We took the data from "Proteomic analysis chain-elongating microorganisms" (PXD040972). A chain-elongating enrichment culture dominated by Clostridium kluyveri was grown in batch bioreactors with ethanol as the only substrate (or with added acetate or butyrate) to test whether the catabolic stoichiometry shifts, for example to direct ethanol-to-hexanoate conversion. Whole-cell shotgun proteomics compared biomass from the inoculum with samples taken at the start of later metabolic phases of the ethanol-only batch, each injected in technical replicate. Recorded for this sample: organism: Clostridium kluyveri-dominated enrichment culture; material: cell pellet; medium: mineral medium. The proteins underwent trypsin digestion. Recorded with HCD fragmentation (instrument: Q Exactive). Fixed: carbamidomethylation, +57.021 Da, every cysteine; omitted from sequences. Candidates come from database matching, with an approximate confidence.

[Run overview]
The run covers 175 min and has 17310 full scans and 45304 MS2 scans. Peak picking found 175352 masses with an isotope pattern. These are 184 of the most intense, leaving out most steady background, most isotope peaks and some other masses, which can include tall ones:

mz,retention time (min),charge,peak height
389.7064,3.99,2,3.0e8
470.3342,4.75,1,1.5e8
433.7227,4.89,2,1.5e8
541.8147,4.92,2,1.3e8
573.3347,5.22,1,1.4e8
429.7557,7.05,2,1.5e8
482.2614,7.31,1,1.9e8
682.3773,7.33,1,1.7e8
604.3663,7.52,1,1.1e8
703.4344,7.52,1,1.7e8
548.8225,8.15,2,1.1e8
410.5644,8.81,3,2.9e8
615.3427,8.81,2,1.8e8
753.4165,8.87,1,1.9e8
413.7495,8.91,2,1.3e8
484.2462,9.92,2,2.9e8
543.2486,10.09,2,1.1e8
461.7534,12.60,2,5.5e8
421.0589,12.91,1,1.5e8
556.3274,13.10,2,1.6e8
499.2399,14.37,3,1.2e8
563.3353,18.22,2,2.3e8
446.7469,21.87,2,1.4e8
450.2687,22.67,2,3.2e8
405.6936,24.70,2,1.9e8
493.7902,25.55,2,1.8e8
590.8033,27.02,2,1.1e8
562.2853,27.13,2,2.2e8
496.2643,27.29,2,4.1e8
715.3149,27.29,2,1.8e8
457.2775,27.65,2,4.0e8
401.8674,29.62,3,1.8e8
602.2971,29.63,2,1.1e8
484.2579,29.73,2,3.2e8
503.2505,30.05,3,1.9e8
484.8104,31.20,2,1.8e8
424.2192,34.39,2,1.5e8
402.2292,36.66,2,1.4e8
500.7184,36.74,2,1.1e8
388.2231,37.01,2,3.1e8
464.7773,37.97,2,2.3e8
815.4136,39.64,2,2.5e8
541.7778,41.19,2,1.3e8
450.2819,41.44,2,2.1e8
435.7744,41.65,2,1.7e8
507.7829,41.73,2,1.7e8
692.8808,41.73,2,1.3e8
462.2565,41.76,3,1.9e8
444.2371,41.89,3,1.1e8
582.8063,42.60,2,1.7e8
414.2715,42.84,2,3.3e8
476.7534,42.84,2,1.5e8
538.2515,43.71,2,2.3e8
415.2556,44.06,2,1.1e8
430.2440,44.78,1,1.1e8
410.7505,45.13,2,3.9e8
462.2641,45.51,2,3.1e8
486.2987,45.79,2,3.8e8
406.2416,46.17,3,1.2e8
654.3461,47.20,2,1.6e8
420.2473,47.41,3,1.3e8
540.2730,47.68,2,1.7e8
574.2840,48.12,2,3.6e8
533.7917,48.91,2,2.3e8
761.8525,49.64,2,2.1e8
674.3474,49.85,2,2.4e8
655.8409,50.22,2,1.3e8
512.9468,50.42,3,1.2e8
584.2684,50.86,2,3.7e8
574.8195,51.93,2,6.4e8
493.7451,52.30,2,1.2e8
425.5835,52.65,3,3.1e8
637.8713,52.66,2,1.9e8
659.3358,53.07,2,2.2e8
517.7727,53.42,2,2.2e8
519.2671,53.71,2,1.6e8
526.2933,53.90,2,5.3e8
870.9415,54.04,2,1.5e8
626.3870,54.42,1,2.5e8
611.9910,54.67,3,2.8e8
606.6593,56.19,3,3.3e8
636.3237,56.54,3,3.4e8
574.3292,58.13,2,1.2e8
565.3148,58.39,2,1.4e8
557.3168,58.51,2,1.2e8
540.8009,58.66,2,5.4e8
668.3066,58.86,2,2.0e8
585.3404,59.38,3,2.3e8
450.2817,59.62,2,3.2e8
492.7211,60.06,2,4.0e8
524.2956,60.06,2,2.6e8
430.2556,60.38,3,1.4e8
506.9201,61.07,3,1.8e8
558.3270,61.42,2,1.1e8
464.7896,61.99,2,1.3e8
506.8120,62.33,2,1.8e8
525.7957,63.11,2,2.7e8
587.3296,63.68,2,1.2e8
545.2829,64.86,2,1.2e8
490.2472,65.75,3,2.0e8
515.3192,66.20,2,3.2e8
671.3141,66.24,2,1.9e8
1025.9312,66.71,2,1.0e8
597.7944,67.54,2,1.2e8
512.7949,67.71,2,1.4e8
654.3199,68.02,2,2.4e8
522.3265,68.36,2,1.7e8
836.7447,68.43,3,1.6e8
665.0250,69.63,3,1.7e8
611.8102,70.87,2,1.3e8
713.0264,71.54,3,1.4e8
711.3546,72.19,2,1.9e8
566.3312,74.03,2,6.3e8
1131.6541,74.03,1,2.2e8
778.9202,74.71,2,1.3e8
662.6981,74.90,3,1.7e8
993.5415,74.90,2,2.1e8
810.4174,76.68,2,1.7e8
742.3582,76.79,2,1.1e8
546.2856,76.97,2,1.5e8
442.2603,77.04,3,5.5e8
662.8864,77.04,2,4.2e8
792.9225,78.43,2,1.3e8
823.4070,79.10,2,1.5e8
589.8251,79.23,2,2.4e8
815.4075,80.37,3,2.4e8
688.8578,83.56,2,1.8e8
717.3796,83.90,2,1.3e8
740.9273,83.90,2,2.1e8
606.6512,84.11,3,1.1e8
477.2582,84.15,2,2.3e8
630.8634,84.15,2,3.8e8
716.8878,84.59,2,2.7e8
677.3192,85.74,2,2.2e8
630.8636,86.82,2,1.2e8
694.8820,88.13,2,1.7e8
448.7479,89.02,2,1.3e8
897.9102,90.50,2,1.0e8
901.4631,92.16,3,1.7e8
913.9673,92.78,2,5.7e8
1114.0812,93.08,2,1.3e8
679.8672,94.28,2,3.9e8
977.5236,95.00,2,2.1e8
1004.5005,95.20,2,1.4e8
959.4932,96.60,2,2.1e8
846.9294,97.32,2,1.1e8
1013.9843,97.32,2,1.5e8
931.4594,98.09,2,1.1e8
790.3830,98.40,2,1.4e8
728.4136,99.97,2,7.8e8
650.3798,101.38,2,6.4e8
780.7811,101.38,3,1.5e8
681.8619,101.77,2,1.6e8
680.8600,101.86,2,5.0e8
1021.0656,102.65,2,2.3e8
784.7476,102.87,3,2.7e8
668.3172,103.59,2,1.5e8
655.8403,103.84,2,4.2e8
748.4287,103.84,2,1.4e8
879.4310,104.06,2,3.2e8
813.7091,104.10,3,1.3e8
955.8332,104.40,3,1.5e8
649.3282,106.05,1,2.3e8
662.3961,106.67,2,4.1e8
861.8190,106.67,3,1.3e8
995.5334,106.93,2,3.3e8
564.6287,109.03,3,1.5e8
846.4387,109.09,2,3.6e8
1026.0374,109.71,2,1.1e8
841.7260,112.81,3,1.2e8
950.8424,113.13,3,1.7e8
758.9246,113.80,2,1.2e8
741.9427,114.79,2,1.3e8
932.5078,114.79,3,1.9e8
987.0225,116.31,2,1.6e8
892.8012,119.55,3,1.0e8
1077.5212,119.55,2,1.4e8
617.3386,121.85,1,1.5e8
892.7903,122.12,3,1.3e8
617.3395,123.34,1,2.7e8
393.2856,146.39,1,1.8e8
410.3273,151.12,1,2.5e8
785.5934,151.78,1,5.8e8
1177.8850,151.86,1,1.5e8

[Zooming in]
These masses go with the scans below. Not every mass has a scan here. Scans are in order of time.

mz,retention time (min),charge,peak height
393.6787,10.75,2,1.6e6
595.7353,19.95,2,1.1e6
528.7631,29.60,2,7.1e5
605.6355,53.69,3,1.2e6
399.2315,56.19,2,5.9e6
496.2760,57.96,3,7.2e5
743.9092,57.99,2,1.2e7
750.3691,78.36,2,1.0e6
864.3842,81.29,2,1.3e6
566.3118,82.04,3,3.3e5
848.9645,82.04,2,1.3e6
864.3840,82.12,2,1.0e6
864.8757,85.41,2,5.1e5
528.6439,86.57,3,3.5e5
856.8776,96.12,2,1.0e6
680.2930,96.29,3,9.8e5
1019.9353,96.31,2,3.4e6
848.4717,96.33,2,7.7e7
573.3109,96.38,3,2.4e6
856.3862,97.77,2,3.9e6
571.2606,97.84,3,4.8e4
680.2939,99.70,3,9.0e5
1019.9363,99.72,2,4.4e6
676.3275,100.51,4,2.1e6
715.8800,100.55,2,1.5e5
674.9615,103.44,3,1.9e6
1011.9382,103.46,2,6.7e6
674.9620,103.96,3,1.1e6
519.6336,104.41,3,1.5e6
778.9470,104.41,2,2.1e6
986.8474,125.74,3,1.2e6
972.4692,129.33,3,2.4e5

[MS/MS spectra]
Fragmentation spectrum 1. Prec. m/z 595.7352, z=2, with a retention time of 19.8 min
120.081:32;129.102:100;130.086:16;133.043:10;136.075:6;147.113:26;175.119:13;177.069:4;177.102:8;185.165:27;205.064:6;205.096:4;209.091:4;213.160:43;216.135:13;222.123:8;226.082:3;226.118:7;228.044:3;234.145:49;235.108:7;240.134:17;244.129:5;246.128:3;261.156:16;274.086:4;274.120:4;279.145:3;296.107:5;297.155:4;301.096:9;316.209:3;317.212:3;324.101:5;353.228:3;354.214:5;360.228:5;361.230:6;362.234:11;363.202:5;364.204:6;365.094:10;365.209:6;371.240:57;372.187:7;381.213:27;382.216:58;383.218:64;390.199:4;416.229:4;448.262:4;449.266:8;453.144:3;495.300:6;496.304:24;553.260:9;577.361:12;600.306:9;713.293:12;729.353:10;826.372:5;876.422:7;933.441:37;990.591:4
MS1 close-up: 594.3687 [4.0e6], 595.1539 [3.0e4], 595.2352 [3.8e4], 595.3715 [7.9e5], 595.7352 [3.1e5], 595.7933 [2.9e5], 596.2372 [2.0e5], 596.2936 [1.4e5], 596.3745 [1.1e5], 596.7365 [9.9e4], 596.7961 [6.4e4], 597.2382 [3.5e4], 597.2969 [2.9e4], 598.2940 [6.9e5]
Marked peaks: 147.113 (y1), 261.156 (y2), 390.199 (y3), 553.260 (y4), 713.293 (y5), 826.372 (y6), 205.064 (b2), 365.094 (b3), 129.102 (y1-H2O), 130.086 (y1-NH3), 244.129 (y2-NH3), 372.187 (y3-H2O), 301.096 (b3-CH4SO), 177.069 (a2), 133.043 (imm(C(cam))), 136.075 (imm(Y))
Proposed sequence: M(ox)GCICYENK
Confidence: high, 90%
Other possibilities: -

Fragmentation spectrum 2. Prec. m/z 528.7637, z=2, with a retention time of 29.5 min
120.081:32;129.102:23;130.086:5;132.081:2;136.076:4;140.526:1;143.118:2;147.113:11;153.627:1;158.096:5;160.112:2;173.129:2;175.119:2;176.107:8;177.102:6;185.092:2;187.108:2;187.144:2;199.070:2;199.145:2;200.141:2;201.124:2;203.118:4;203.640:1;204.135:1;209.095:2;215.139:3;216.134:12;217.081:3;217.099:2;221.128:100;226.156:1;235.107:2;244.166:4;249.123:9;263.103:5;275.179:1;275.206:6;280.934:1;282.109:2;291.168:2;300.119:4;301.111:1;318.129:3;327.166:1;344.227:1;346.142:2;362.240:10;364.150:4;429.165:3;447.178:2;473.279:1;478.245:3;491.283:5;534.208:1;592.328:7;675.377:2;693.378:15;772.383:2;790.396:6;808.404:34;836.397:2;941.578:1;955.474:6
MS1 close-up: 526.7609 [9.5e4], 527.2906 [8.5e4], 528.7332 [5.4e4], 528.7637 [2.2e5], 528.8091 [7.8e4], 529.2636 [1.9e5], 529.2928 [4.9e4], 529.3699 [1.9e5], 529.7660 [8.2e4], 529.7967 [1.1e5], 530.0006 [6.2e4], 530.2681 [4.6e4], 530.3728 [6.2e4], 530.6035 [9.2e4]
Marked peaks: 147.113 (y1), 275.206 (y2), 362.240 (y3), 491.283 (y4), 592.328 (y5), 693.378 (y6), 808.404 (y7), 955.474 (y8), 478.245 (y8++), 249.123 (b2), 364.150 (b3), 129.102 (y1-H2O), 130.086 (y1-NH3), 344.227 (y3-H2O), 790.396 (y7-H2O), 346.142 (b3-H2O), 221.128 (a2), 199.070 (internal DT-H2O), 216.134 (internal SK), 217.081 (internal DT), 235.107 (internal FD-CO), 263.103 (internal FD), 300.119 (internal DTT-H2O), 318.129 (internal DTT), 120.081 (imm(F))
Proposed sequence: TFDTTESKK
Confidence: very high, 99%
Other possibilities: -

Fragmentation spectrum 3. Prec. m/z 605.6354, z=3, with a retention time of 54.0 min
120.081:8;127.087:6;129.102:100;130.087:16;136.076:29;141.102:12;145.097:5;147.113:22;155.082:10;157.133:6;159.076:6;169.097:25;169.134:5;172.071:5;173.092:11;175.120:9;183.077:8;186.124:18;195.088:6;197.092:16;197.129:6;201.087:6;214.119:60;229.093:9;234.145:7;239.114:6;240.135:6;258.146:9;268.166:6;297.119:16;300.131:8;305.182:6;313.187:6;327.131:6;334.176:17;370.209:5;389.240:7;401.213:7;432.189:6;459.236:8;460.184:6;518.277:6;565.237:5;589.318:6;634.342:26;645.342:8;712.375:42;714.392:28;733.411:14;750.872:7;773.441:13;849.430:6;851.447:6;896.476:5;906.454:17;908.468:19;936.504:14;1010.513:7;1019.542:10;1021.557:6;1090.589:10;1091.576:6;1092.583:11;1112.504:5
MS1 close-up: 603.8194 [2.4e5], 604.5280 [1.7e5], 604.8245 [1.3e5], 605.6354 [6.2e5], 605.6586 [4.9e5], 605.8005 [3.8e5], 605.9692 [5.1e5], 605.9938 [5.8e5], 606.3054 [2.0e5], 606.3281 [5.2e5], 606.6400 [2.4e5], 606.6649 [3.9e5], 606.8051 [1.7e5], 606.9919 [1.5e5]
Marked peaks: 147.113 (y1), 389.240 (y3), 518.277 (y4), 589.318 (y5), 773.441 (y7), 936.504 (y8), 750.872 (y13++), 129.102 (y1-H2O), 130.087 (y1-NH3), 258.146 (y2-H2O), 159.076 (a2), 136.076 (imm(Y))
Proposed sequence: DAKPNDTHYALAELEK
Confidence: high, 90%
Other possibilities: -

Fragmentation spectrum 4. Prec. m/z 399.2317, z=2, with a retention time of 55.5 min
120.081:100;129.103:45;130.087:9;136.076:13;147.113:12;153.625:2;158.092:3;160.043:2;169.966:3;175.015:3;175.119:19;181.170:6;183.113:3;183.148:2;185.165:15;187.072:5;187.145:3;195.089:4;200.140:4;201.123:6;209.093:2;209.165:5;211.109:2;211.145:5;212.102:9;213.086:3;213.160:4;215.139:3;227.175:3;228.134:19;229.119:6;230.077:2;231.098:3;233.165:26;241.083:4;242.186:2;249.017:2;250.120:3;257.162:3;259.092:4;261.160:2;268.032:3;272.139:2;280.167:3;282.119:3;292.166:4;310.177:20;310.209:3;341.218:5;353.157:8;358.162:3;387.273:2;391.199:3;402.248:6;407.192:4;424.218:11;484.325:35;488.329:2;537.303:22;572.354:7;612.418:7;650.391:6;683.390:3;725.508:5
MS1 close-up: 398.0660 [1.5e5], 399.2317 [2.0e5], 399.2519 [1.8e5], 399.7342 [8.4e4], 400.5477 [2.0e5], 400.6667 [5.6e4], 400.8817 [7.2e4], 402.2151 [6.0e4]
Marked peaks: 147.113 (y1), 261.160 (y3), 424.218 (y4), 227.175 (b2), 537.303 (b4), 129.103 (y1-H2O), 130.087 (y1-NH3), 407.192 (y4-NH3), 209.165 (b2-H2O), 120.081 (imm(F)), 136.076 (imm(Y))
Proposed sequence: LLFYGGK
Confidence: very low, 25%
Other possibilities: other [moderate, 75%]

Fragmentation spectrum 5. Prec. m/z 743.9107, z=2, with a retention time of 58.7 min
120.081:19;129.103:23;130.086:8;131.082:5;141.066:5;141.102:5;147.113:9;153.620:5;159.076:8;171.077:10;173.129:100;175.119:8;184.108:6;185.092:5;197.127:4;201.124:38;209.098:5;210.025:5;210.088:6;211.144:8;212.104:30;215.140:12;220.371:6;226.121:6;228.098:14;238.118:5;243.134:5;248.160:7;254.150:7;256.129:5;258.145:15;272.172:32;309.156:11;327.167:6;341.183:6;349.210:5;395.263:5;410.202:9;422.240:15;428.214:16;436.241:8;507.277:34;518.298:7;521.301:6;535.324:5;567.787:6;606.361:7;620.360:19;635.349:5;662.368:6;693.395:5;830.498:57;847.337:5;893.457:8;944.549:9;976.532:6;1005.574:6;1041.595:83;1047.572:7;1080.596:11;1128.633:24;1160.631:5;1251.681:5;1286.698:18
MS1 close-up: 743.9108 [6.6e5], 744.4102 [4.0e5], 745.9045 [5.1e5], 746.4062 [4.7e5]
Marked peaks: 147.113 (y1), 248.160 (y2), 349.210 (y3), 436.241 (y4), 507.277 (y5), 620.360 (y6), 830.498 (y8), 944.549 (y9), 1041.595 (y10), 521.301 (y10++), 1128.633 (y11), 1286.698 (y13), 201.124 (b2), 258.145 (b3), 129.103 (y1-H2O), 130.086 (y1-NH3), 341.183 (b4-H2O), 428.214 (b5-H2O), 173.129 (a2), 131.082 (internal GT-CO), 141.066 (internal GT-H2O), 159.076 (internal GT), 184.108 (internal PN-CO), 185.092 (internal SP), 211.144 (internal PL), 212.104 (internal PN), 309.156 (internal PNP), 395.263 (internal PLIA), 422.240 (internal PNPL), 535.324 (internal PNPLI), 606.361 (internal PNPLIA)
Proposed sequence: SLGTSPNPLIASTTK
Confidence: very high, 99%
Other possibilities: -

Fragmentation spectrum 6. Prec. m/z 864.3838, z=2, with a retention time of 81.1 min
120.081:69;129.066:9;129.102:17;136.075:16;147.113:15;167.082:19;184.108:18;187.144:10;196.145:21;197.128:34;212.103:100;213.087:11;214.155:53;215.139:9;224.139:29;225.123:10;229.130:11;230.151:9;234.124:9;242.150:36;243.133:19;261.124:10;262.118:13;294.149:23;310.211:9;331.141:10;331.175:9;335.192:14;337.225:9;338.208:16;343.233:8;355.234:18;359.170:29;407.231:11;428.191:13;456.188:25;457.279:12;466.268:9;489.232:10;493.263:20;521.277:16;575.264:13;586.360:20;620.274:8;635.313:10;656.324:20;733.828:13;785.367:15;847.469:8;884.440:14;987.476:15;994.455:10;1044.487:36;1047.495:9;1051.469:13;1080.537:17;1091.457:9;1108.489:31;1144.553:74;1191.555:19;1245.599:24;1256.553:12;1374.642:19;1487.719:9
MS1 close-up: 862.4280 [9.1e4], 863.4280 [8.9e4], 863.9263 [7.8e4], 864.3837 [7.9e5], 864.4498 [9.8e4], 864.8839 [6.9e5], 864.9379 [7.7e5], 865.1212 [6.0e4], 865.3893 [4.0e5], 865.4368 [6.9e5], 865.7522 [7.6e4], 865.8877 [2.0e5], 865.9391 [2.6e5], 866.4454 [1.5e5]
Marked peaks: 147.113 (y1), 294.149 (y2), 407.231 (y3), 521.277 (y4), 635.313 (y5), 994.455 (y9), 1051.469 (y10), 1108.489 (y11), 733.828 (y14++), 262.118 (b3), 359.170 (b4), 620.274 (b6), 129.102 (y1-H2O), 230.151 (y2-CH4SO), 343.233 (y3-CH4SO), 457.279 (y4-CH4SO), 1044.487 (y11-CH4SO), 1091.457 (y11-NH3), 1191.555 (y12-CH4SO), 456.188 (b5-NH3), 234.124 (a3), 331.175 (a4), 120.081 (imm(F))
Proposed sequence: GGFPNFGGGGNMNNLM(ox)K
Confidence: very high, 99%
Other possibilities: -

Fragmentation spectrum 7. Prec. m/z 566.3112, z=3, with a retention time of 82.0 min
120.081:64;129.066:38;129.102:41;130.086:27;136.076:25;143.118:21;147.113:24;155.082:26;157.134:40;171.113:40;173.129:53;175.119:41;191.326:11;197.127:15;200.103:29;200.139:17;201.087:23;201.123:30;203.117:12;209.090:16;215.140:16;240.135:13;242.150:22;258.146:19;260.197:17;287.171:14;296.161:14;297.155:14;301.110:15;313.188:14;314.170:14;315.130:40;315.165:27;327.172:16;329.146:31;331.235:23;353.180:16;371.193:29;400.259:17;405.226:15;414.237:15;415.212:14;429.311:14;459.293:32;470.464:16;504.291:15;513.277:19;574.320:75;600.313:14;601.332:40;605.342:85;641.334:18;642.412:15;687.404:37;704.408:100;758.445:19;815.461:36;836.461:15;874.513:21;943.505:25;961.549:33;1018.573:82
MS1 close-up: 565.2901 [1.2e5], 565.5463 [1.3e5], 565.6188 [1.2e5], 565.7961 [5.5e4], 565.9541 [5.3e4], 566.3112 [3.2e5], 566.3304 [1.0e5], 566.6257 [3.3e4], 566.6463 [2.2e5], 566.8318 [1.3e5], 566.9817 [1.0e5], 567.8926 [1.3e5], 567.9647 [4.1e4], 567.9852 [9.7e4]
Marked peaks: 147.113 (y1), 260.197 (y2), 331.235 (y3), 459.293 (y4), 574.320 (y5), 687.404 (y6), 758.445 (y7), 815.461 (y8), 129.066 (b2), 200.103 (b3), 329.146 (b4), 129.102 (y1-H2O), 130.086 (y1-NH3), 242.150 (internal AIG), 296.161 (internal AEI-H2O), 313.188 (internal IQA), 314.170 (internal AEI), 315.130 (internal N(deam)QA), 353.180 (internal EIQ-H2O), 371.193 (internal EIQ)
Proposed sequence: GAAEIQAIGAGALN(deam)QAIK
Confidence: very high, 98%
Other possibilities: -

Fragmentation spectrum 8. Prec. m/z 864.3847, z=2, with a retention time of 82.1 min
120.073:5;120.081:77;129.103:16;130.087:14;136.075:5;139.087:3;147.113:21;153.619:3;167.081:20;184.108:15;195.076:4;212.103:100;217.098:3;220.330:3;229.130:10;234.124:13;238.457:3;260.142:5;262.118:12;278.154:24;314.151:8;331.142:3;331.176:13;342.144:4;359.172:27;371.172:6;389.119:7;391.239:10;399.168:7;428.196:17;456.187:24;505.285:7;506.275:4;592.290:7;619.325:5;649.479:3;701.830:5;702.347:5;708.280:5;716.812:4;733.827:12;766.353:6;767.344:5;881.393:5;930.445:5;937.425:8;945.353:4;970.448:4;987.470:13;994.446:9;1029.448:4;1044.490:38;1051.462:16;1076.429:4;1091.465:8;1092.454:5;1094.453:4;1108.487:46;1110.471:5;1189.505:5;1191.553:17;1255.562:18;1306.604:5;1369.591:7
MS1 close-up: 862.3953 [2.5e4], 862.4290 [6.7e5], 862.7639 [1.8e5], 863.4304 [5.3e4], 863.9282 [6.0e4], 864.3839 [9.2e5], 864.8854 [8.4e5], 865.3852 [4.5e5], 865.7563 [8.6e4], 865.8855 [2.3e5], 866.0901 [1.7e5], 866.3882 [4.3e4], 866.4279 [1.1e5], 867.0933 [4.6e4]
The same precursor as scan 6. A modification may sit on another residue here, which would move the fragments between the two sites. Shared peaks include that scan's b3, b4, y1, y9, y10, y11 and y14++.
Marked peaks: 147.113 (y1), 278.154 (y2), 391.239 (y3), 505.285 (y4), 619.325 (y5), 766.353 (y6), 937.425 (y8), 994.446 (y9), 1051.462 (y10), 1108.487 (y11), 1255.562 (y12), 1369.591 (y13), 733.827 (y14++), 262.118 (b3), 359.172 (b4), 129.103 (y1-H2O), 130.087 (y1-NH3), 260.142 (y2-H2O), 930.445 (y9-CH4SO), 987.470 (y10-CH4SO), 1044.490 (y11-CH4SO), 1091.465 (y11-NH3), 1191.553 (y12-CH4SO), 701.830 (y14-CH4SO++), 456.187 (b5-NH3), 234.124 (a3), 331.176 (a4), 184.108 (internal PN-CO), 212.103 (internal PN), 120.081 (imm(F))
Proposed sequence: GGFPNFGGGGNM(ox)NNLMK
Confidence: very high, 99%
Other possibilities: -

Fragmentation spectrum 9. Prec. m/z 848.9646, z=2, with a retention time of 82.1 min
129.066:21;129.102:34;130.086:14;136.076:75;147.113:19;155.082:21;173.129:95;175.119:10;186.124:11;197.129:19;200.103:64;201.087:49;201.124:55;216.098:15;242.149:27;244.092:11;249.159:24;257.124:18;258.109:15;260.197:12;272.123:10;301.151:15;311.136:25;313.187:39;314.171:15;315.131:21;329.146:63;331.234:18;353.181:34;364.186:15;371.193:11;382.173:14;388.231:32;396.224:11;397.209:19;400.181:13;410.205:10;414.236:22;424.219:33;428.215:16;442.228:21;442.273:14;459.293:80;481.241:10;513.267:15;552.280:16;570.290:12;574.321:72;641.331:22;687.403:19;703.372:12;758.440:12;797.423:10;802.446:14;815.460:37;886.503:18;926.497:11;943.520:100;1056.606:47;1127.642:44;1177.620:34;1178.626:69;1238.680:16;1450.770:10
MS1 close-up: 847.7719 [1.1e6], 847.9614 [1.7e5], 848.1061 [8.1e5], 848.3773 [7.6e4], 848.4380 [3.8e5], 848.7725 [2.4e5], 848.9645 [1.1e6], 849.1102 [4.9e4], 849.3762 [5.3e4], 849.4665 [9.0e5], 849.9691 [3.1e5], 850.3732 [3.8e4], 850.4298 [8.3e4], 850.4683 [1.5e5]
Same neutral mass as scan 7, in a different charge state and at about the same time. Shared peaks include that scan's y1, y2, y3, y4, y5, y6, y7 and y8.
Marked peaks: 147.113 (y1), 260.197 (y2), 331.234 (y3), 459.293 (y4), 574.321 (y5), 687.403 (y6), 758.440 (y7), 815.460 (y8), 886.503 (y9), 943.520 (y10), 1056.606 (y11), 1127.642 (y12), 129.066 (b2), 200.103 (b3), 329.146 (b4), 442.228 (b5), 570.290 (b6), 641.331 (b7), 129.102 (y1-H2O), 130.086 (y1-NH3), 926.497 (y10-NH3), 1238.680 (y13-NH3), 311.136 (b4-H2O), 424.219 (b5-H2O), 552.280 (b6-H2O), 301.151 (a4), 414.236 (a5), 201.087 (internal AE), 216.098 (internal N(deam)Q-CO), 242.149 (internal IQ), 244.092 (internal N(deam)Q), 257.124 (internal GAGA), 272.123 (internal AAE), 313.187 (internal IQA), 314.171 (internal AEI), 315.131 (internal N(deam)QA), 353.181 (internal EIQ-H2O), 371.193 (internal EIQ), 428.215 (internal ALN(deam)Q)
Proposed sequence: GAAEIQAIGAGALN(deam)QAIK
Confidence: very high, 98%
Other possibilities: -

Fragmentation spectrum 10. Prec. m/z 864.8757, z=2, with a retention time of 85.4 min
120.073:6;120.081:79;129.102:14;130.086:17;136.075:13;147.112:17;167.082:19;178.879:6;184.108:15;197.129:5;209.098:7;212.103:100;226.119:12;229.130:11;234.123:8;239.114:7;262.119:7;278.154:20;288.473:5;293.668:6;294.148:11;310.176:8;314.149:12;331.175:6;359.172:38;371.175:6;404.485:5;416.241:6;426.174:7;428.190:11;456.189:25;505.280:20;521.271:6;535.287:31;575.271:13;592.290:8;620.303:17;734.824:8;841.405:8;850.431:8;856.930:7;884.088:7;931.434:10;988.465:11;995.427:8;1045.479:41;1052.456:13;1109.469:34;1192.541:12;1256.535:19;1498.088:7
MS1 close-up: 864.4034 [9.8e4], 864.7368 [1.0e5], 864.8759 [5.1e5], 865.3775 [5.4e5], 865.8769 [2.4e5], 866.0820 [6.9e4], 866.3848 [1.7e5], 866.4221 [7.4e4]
Relative to scan 8, this peptide measures about 0.98 Da heavier. The peaks in common include that scan's b3, b4, y1, y2 and y4. Shifted by that mass: that scan's y5 to 620.303, y9 to 995.427, y10 to 1052.456, y12 to 1256.535.
Marked peaks: 147.112 (y1), 278.154 (y2), 505.280 (y4), 620.303 (y5), 995.427 (y9), 1052.456 (y10), 1256.535 (y12), 262.119 (b3), 359.172 (b4), 129.102 (y1-H2O), 130.086 (y1-NH3), 931.434 (y9-CH4SO), 1045.479 (y11-CH4SO), 1192.541 (y12-CH4SO), 456.189 (b5-NH3), 234.123 (a3), 331.175 (a4), 184.108 (internal PN-CO), 212.103 (internal PN), 120.081 (imm(F))
Proposed sequence: GGFPNFGGGGNM(ox)N(deam)NLMK
Confidence: high, 90%
Other possibilities: -

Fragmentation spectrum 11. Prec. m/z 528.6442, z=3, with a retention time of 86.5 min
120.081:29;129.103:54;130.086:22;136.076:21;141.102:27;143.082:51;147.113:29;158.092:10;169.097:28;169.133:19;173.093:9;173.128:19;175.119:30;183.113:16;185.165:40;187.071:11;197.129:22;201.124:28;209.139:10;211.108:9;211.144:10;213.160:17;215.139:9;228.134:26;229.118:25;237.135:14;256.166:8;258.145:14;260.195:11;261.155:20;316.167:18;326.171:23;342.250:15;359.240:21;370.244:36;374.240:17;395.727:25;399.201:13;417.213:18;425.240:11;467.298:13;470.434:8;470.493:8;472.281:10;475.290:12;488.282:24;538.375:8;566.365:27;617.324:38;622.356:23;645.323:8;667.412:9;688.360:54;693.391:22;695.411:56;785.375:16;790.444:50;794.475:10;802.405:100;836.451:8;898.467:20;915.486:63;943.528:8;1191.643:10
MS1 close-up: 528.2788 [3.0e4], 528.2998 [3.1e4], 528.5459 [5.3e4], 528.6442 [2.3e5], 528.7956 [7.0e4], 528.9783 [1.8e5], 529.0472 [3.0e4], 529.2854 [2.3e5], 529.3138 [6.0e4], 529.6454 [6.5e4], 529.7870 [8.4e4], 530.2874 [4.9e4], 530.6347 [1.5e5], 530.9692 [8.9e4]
Marked peaks: 147.113 (y1), 261.155 (y2), 374.240 (y3), 475.290 (y4), 622.356 (y5), 693.391 (y6), 790.444 (y7), 395.727 (y7++), 370.244 (b4), 467.298 (b5), 566.365 (b6), 695.411 (b7), 794.475 (b8), 129.103 (y1-H2O), 130.086 (y1-NH3), 183.113 (b2-NH3), 120.081 (b3-H2O++), 342.250 (a4), 667.412 (a7), 316.167 (internal PAF), 326.171 (internal PVE), 417.213 (internal PAFT), 425.240 (internal PVEV)
Proposed sequence: KAGIPVEVPAFTLNK
Confidence: very high, 99%
Other possibilities: -

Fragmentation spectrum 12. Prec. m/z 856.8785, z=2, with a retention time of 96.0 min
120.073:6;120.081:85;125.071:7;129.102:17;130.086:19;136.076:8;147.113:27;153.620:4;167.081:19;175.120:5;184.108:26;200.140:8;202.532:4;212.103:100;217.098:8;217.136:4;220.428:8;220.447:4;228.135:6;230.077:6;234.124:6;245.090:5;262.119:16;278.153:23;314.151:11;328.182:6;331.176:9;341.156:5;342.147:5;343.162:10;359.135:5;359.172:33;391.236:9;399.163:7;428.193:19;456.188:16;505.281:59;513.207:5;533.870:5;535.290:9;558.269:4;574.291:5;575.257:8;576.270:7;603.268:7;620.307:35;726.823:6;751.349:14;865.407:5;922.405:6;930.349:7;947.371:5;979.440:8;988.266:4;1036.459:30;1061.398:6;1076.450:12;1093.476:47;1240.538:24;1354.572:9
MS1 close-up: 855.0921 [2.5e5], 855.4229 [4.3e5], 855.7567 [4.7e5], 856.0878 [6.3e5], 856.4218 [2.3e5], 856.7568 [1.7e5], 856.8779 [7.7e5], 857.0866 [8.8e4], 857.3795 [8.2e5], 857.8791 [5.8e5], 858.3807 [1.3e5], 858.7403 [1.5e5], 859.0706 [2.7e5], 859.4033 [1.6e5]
Compared with scan 10, this peptide measures about 15.99 Da lighter. Shared peaks include that scan's b3, b4, y1, y2, y4 and y5. Shifted by that mass: scan 10's y9 to 979.440, y10 to 1036.459, y12 to 1240.538.
Marked peaks: 147.113 (y1), 278.153 (y2), 391.236 (y3), 505.281 (y4), 620.307 (y5), 751.349 (y6), 922.405 (y8), 979.440 (y9), 1036.459 (y10), 1093.476 (y11), 1240.538 (y12), 1354.572 (y13), 262.119 (b3), 359.172 (b4), 129.102 (y1-H2O), 130.086 (y1-NH3), 1076.450 (y11-NH3), 341.156 (b4-H2O), 456.188 (b5-NH3), 234.124 (a3), 331.176 (a4), 184.108 (internal PN-CO), 200.140 (internal NL-CO), 212.103 (internal PN), 228.135 (internal NL), 230.077 (internal N(deam)N), 343.162 (internal N(deam)NL), 120.081 (imm(F))
Proposed sequence: GGFPNFGGGGNMN(deam)NLMK
Confidence: high, 90%
Other possibilities: GGFPNFGGGGNMNN(deam)LMK [very low, 5%]
The peaks do not settle the modification site.

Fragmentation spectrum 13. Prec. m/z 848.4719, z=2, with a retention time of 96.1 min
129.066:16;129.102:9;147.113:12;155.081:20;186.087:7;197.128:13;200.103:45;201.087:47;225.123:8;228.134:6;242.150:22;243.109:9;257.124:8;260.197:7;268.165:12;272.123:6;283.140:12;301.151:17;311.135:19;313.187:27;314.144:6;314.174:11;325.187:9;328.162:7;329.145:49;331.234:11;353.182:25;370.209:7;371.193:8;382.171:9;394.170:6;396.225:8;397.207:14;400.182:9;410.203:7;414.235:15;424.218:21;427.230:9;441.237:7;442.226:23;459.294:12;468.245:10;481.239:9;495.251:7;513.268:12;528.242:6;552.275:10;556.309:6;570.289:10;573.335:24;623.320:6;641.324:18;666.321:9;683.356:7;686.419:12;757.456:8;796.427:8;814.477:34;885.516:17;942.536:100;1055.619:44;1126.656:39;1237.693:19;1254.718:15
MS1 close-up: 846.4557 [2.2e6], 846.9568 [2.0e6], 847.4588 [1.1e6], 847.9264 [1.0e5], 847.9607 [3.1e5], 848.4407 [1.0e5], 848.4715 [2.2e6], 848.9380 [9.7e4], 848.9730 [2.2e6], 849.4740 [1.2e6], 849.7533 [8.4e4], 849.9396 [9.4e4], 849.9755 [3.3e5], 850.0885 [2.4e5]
Relative to scan 7, this peptide measures about 0.98 Da lighter. Recurring here: that scan's b2, b3, b4, y1, y2, y3 and y4. Moved by the same mass: scan 7's y5 to 573.335, y6 to 686.419, y7 to 757.456, y8 to 814.477.
Marked peaks: 147.113 (y1), 260.197 (y2), 331.234 (y3), 459.294 (y4), 573.335 (y5), 686.419 (y6), 757.456 (y7), 814.477 (y8), 885.516 (y9), 942.536 (y10), 1055.619 (y11), 1126.656 (y12), 1254.718 (y13), 129.066 (b2), 200.103 (b3), 329.145 (b4), 442.226 (b5), 570.289 (b6), 641.324 (b7), 129.102 (y1-H2O), 556.309 (y5-NH3), 1237.693 (y13-NH3), 311.135 (b4-H2O), 424.218 (b5-H2O), 552.275 (b6-H2O), 623.320 (b7-H2O), 301.151 (a4), 414.235 (a5), 186.087 (internal GAG), 201.087 (internal AE), 228.134 (internal LN), 242.150 (internal IQ), 243.109 (internal NQ), 257.124 (internal GAGA), 272.123 (internal AAE), 313.187 (internal IQA), 314.144 (internal NQA), 314.174 (internal AEI), 353.182 (internal EIQ-H2O), 370.209 (internal QAIG), 371.193 (internal EIQ), 427.230 (internal ALNQ)
Proposed sequence: GAAEIQAIGAGALNQAIK
Confidence: very high, 99%
Other possibilities: -

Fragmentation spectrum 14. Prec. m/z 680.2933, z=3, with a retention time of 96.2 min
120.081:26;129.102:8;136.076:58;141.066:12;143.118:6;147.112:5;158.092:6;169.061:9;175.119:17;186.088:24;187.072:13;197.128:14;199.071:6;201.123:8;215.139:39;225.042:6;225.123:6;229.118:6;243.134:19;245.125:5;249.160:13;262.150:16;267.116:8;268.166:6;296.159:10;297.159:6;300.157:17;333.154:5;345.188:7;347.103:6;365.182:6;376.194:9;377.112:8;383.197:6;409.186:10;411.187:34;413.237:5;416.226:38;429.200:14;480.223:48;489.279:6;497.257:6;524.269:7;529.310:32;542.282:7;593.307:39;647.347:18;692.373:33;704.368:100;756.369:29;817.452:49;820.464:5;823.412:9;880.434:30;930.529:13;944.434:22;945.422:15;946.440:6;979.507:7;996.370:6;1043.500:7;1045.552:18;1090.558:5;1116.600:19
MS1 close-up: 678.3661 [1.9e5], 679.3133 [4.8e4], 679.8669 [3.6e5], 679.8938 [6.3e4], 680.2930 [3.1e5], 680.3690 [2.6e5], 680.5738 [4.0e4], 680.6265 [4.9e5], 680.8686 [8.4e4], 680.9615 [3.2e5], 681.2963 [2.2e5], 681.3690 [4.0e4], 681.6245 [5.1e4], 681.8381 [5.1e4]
Marked peaks: 175.119 (y1), 262.150 (y2), 409.186 (y3), 480.223 (y4), 593.307 (y5), 297.159 (y5++), 756.369 (y6), 944.434 (y8), 1043.500 (y9), 186.088 (b2), 333.154 (b3), 996.370 (b9), 245.125 (y2-NH3), 345.188 (y3-CH4SO), 416.226 (y4-CH4SO), 529.310 (y5-CH4SO), 692.373 (y6-CH4SO), 823.412 (y7-CH4SO), 880.434 (y8-CH4SO), 979.507 (y9-CH4SO), 169.061 (b2-NH3), 158.092 (a2), 347.103 (internal GEC), 377.112 (internal ECS), 120.081 (imm(F)), 136.076 (imm(Y))
Proposed sequence: ANFTGECSEVGMYLAM(ox)SR
Confidence: very high, 99%
Other possibilities: -
Probable second peptide in the scan: ELADLLGGTIGGSR, charge 2, m/z 679.87; its peaks: 243.134 (b2), 376.194 (y4), 429.200 (b4), 489.279 (y5), 542.282 (b5), 647.347 (y7), 704.368 (y8), 817.452 (y9), 930.529 (y10), 1116.600 (y12)

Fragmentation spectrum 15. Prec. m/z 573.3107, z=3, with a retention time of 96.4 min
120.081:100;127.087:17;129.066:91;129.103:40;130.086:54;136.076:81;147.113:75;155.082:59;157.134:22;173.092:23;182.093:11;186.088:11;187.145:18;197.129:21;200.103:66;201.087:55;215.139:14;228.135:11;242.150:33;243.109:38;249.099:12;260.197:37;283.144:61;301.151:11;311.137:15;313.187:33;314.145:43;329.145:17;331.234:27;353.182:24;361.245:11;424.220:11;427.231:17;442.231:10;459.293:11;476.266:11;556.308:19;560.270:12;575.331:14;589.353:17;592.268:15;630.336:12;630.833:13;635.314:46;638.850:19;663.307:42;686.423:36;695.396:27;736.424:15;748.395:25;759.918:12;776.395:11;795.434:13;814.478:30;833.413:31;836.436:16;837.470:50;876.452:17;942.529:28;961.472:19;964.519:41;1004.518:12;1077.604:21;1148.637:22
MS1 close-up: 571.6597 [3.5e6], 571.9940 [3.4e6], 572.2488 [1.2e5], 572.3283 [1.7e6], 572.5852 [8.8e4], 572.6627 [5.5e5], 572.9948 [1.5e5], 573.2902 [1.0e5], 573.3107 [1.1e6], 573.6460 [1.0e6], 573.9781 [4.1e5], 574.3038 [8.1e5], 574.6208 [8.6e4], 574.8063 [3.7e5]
Marked peaks: none
Proposed sequence: unknown

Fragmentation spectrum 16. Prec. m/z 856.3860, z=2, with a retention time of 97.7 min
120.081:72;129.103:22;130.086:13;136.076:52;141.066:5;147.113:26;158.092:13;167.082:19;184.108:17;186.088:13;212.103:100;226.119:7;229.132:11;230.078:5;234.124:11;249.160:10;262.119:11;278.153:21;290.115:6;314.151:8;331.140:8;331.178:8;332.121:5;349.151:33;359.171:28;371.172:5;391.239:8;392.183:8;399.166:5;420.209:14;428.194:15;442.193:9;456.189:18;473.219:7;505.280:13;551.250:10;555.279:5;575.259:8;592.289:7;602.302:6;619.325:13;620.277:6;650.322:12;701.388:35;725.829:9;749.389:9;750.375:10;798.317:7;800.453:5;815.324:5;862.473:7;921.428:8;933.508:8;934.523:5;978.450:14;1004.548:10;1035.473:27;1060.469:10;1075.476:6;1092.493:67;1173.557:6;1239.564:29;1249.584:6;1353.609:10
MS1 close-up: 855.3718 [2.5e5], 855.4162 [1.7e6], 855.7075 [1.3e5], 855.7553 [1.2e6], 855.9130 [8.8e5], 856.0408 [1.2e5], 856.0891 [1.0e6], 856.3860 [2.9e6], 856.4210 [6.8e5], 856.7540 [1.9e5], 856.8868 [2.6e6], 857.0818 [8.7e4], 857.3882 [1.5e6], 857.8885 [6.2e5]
Compared with scan 12, this peptide measures about 0.99 Da lighter. The peaks in common include that scan's b3, b4, y1, y2, y3 and y4. Shifted by that mass: scan 12's y5 to 619.325, y8 to 921.428, y9 to 978.450, y10 to 1035.473, y11 to 1092.493.
Marked peaks: 147.113 (y1), 278.153 (y2), 391.239 (y3), 505.280 (y4), 619.325 (y5), 921.428 (y8), 978.450 (y9), 1035.473 (y10), 1092.493 (y11), 1239.564 (y12), 1353.609 (y13), 725.829 (y14++), 262.119 (b3), 359.171 (b4), 473.219 (b5), 620.277 (b6), 129.103 (y1-H2O), 130.086 (y1-NH3), 602.302 (y5-NH3), 1075.476 (y11-NH3), 456.189 (b5-NH3), 234.124 (a3), 331.178 (a4), 592.289 (a6), 184.108 (internal PN-CO), 212.103 (internal PN), 120.081 (imm(F))
Proposed sequence: GGFPNFGGGGNMNNLMK
Confidence: very high, 99%
Other possibilities: -

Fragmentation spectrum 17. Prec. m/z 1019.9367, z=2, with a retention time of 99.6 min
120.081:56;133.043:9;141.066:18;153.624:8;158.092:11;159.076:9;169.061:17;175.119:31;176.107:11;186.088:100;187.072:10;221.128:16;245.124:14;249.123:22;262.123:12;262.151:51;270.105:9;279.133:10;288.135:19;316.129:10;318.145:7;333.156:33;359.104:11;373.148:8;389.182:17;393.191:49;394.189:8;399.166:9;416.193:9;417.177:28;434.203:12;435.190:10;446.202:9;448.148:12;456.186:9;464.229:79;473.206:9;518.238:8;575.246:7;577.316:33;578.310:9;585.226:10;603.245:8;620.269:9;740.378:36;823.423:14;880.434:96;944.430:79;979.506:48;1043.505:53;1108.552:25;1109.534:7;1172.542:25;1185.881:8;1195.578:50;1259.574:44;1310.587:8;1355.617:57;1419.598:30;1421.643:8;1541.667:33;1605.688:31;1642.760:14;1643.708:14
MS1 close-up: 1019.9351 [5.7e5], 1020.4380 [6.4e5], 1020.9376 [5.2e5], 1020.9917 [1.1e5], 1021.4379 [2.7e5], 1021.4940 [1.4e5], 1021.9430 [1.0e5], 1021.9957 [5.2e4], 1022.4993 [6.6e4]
The same neutral mass as scan 14, in a different charge state, but 3 min later. A modification may sit on another residue here, which would move the fragments between the two sites. Shared peaks include that scan's b2, b3, y1, y2, y8 and y9.
Marked peaks: 175.119 (y1), 262.151 (y2), 393.191 (y3), 464.229 (y4), 577.316 (y5), 740.378 (y6), 944.430 (y8), 1043.505 (y9), 1172.542 (y10), 1259.574 (y11), 1419.598 (y12), 1605.688 (y14), 186.088 (b2), 333.156 (b3), 434.203 (b4), 620.269 (b6), 245.124 (y2-NH3), 880.434 (y8-CH4SO), 979.506 (y9-CH4SO), 1108.552 (y10-CH4SO), 1195.578 (y11-CH4SO), 1355.617 (y12-CH4SO), 1541.667 (y14-CH4SO), 169.061 (b2-NH3), 316.129 (b3-NH3), 416.193 (b4-H2O), 417.177 (b4-NH3), 603.245 (b6-NH3), 158.092 (a2), 141.066 (internal TG-H2O), 159.076 (internal TG), 187.072 (internal GE), 221.128 (internal FT-CO), 249.123 (internal FT), 435.190 (internal FTGE), 448.148 (internal TGEC), 120.081 (imm(F)), 133.043 (imm(C(cam)))
Proposed sequence: ANFTGECSEVGM(ox)YLAMSR
Confidence: very high, 99%
Other possibilities: -

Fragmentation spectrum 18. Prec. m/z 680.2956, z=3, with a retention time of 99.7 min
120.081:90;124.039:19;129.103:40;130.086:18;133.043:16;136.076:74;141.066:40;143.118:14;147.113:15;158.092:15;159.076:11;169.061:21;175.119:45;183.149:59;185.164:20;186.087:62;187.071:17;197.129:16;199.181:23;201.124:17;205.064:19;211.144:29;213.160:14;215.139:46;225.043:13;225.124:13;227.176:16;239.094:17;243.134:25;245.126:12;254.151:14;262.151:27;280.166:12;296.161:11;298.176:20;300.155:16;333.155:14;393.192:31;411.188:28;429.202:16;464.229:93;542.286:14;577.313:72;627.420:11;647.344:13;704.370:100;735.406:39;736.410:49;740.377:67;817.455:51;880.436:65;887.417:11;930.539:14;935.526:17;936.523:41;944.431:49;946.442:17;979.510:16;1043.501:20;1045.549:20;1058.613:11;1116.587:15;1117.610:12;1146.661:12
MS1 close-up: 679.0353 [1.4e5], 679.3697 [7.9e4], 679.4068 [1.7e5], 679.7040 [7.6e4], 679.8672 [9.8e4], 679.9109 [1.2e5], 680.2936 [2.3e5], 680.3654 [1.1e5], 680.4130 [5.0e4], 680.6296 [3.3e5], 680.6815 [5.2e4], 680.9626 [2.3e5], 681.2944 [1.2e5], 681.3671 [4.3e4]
Same neutral mass as scan 17, at another charge and at about the same time. Recurring here: scan 17's y1, y2, y3, y4, y5, y6, y8 and y9.
Marked peaks: 175.119 (y1), 262.151 (y2), 393.192 (y3), 464.229 (y4), 577.313 (y5), 740.377 (y6), 887.417 (y7), 944.431 (y8), 1043.501 (y9), 186.087 (b2), 333.155 (b3), 245.126 (y2-NH3), 880.436 (y8-CH4SO), 979.510 (y9-CH4SO), 169.061 (b2-NH3), 158.092 (a2), 120.081 (imm(F)), 133.043 (imm(C(cam))), 136.076 (imm(Y))
Proposed sequence: ANFTGECSEVGM(ox)YLAMSR
Confidence: very high, 99%
Other possibilities: -

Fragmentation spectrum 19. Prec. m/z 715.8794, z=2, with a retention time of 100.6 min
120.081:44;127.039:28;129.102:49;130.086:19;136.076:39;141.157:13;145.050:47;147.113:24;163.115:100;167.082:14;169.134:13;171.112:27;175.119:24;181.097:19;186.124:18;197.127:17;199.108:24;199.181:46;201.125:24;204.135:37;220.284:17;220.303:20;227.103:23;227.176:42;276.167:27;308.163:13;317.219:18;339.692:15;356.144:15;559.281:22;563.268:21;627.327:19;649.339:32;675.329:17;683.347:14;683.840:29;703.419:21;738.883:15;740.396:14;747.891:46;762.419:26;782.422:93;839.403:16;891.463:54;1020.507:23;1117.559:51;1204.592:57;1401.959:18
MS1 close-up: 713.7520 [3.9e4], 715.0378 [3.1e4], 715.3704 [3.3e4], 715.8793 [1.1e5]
Marked peaks: 175.119 (y1), 276.167 (y2), 649.339 (y5), 762.419 (y6), 891.463 (y7), 1020.507 (y8), 1117.559 (y9), 559.281 (y9++), 1204.592 (y10), 227.176 (b2), 782.422 (b7), 199.181 (a2), 356.144 (internal PEE)
Proposed sequence: ILSPEEIMLETR
Confidence: very high, 99%
Other possibilities: -

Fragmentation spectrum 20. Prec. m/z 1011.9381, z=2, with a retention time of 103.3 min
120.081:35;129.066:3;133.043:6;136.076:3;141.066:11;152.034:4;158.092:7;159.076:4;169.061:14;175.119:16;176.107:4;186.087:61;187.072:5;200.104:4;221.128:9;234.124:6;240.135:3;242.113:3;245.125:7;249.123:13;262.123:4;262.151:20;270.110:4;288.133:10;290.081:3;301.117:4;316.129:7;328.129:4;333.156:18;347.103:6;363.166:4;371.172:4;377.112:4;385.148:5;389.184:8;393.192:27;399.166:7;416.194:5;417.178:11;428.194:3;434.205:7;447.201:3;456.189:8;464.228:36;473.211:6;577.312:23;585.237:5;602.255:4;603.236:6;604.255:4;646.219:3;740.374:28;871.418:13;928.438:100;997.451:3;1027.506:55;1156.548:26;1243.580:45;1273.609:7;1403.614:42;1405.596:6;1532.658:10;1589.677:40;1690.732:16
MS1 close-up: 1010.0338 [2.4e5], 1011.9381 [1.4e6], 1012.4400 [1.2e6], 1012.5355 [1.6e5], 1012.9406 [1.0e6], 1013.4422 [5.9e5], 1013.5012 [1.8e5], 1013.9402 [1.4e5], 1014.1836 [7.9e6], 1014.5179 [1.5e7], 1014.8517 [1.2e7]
Against scan 14, the neutral mass is about 16.00 Da lighter. Recurring here: scan 14's b2, b3, y1 and y2. Moved by the same mass: scan 14's y3 to 393.192, y4 to 464.228, y5 to 577.312, y6 to 740.374, y8 to 928.438.
Marked peaks: 175.119 (y1), 262.151 (y2), 393.192 (y3), 464.228 (y4), 577.312 (y5), 740.374 (y6), 871.418 (y7), 928.438 (y8), 1027.506 (y9), 1156.548 (y10), 1243.580 (y11), 1403.614 (y12), 1532.658 (y13), 1589.677 (y14), 1690.732 (y15), 186.087 (b2), 333.156 (b3), 434.205 (b4), 245.125 (y2-NH3), 447.201 (y4-NH3), 169.061 (b2-NH3), 316.129 (b3-NH3), 416.194 (b4-H2O), 417.178 (b4-NH3), 473.211 (b5-H2O), 602.255 (b6-H2O), 603.236 (b6-NH3), 158.092 (a2), 141.066 (internal TG-H2O), 159.076 (internal TG), 187.072 (internal GE), 221.128 (internal FT-CO), 249.123 (internal FT), 290.081 (internal EC), 347.103 (internal GEC), 363.166 (internal NFT), 377.112 (internal ECS), 120.081 (imm(F)), 133.043 (imm(C(cam))), 136.076 (imm(Y))
Proposed sequence: ANFTGECSEVGMYLAMSR
Confidence: very high, 99%
Other possibilities: -

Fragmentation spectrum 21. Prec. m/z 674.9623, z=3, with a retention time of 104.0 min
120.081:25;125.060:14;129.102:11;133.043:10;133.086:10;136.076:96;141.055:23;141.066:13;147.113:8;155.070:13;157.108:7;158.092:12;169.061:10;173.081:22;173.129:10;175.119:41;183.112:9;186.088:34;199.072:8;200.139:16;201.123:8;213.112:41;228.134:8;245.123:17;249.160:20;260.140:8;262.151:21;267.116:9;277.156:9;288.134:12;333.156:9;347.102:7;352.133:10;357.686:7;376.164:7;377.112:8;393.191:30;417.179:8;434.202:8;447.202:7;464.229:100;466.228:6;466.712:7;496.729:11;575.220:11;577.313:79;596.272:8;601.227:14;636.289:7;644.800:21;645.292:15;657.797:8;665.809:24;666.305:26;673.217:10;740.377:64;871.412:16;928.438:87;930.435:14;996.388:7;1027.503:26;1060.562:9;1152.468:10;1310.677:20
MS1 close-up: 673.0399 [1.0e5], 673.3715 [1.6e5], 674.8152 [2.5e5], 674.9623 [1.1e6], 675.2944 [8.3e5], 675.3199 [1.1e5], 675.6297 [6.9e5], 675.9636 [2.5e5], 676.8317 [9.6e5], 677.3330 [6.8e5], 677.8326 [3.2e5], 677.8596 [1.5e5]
The same neutral mass as scan 20, in a different charge state. Recurring here: that scan's y2, y3, y4, y5, y6, y7, y8 and y9.
Marked peaks: 175.119 (y1), 262.151 (y2), 393.191 (y3), 464.229 (y4), 577.313 (y5), 740.377 (y6), 871.412 (y7), 928.438 (y8), 1027.503 (y9), 186.088 (b2), 333.156 (b3), 434.202 (b4), 1152.468 (b11), 157.108 (y1-H2O), 245.123 (y2-NH3), 376.164 (y3-NH3), 447.202 (y4-NH3), 169.061 (b2-NH3), 417.179 (b4-NH3), 158.092 (a2), 249.160 (internal YL-CO), 277.156 (internal YL), 347.102 (internal GEC), 352.133 (internal GMY), 377.112 (internal ECS), 120.081 (imm(F)), 133.043 (imm(C(cam))), 136.076 (imm(Y))
Proposed sequence: ANFTGECSEVGMYLAMSR
Confidence: very high, 99%
Other possibilities: -

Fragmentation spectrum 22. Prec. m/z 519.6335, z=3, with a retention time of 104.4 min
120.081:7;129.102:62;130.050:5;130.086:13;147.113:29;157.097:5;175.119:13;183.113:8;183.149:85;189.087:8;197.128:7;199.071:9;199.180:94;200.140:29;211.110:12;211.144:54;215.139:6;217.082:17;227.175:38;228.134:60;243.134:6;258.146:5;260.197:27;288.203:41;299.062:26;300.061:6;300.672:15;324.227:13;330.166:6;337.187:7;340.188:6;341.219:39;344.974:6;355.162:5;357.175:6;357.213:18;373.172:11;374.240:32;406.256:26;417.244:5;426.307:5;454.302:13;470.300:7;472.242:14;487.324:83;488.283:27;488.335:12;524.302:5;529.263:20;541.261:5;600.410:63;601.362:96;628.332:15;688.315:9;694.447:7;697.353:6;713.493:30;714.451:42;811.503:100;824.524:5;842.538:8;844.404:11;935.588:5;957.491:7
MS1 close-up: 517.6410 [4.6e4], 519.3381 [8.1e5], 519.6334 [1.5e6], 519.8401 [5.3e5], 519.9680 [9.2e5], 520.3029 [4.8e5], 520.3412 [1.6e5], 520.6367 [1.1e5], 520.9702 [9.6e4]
Marked peaks: 147.113 (y1), 260.197 (y2), 374.240 (y3), 487.324 (y4), 600.410 (y5), 713.493 (y6), 842.538 (y7), 157.097 (b2), 529.263 (b5), 628.332 (b6), 844.404 (b8), 957.491 (b9), 130.086 (y1-NH3), 357.213 (y3-NH3), 470.300 (y4-NH3), 824.524 (y7-H2O), 697.353 (b7-H2O), 129.102 (a2), 330.166 (internal SEL), 341.219 (internal ILN), 355.162 (internal KED-H2O), 373.172 (internal KED), 454.302 (internal LILN), 472.242 (internal VKED)
Proposed sequence: GVKEDVSELILNIK
Confidence: very high, 99%
Other possibilities: -

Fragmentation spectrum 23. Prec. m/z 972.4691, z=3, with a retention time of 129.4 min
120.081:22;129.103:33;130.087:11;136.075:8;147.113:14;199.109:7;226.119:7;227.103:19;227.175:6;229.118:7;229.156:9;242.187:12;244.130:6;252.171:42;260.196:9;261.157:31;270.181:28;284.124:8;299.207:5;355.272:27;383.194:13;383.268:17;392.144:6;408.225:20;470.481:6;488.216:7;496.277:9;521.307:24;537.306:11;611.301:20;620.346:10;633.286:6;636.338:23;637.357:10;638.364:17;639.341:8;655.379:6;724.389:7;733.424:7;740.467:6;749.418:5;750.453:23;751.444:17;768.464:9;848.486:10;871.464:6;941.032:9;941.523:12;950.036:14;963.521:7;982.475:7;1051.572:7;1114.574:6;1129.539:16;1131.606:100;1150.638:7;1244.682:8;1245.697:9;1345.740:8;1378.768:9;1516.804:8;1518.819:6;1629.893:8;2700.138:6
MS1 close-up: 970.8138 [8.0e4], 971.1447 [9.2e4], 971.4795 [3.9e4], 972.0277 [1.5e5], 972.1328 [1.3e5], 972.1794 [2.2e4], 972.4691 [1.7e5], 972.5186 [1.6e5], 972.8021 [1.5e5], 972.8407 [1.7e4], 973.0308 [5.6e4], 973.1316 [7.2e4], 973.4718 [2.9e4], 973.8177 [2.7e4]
Marked peaks: 147.113 (y1), 260.196 (y2), 639.341 (y5), 982.475 (y8), 1129.539 (y9), 633.286 (b6), 129.103 (y1-H2O), 130.087 (y1-NH3), 242.187 (y2-H2O), 120.081 (imm(F)), 136.075 (imm(Y))
Proposed sequence: EAVDFALNSPEPELSSVFEDVYTDIK with an M+1 precursor
Confidence: low, 55%
Other possibilities: other [low, 45%]

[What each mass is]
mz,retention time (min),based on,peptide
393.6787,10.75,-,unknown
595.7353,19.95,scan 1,M(ox)GCICYENK
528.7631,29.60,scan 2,TFDTTESKK
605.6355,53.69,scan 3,DAKPNDTHYALAELEK
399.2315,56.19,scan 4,LLFYGGK (only a guess)
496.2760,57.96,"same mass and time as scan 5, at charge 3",SLGTSPNPLIASTTK
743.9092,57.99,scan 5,SLGTSPNPLIASTTK
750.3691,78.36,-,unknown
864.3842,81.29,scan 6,GGFPNFGGGGNMNNLM(ox)K
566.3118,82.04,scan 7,GAAEIQAIGAGALN(deam)QAIK
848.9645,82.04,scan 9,GAAEIQAIGAGALN(deam)QAIK
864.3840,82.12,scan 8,GGFPNFGGGGNM(ox)NNLMK
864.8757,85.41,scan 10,GGFPNFGGGGNM(ox)N(deam)NLMK
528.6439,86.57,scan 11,KAGIPVEVPAFTLNK
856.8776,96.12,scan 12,GGFPNFGGGGNMN(deam)NLMK (site uncertain)
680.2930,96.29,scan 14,ANFTGECSEVGMYLAM(ox)SR
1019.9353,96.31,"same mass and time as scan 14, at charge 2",ANFTGECSEVGMYLAM(ox)SR
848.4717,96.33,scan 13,GAAEIQAIGAGALNQAIK
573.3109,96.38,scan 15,unknown
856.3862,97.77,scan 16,GGFPNFGGGGNMNNLMK
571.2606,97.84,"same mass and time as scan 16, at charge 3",GGFPNFGGGGNMNNLMK
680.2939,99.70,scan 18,ANFTGECSEVGM(ox)YLAMSR
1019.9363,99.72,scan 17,ANFTGECSEVGM(ox)YLAMSR
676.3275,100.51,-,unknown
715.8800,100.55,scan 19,ILSPEEIMLETR
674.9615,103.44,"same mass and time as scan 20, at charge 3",ANFTGECSEVGMYLAMSR
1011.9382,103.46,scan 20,ANFTGECSEVGMYLAMSR
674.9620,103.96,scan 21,ANFTGECSEVGMYLAMSR
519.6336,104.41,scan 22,GVKEDVSELILNIK
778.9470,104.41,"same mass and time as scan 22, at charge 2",GVKEDVSELILNIK
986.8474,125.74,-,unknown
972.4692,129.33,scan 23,EAVDFALNSPEPELSSVFEDVYTDIK with an M+1 precursor (uncertain)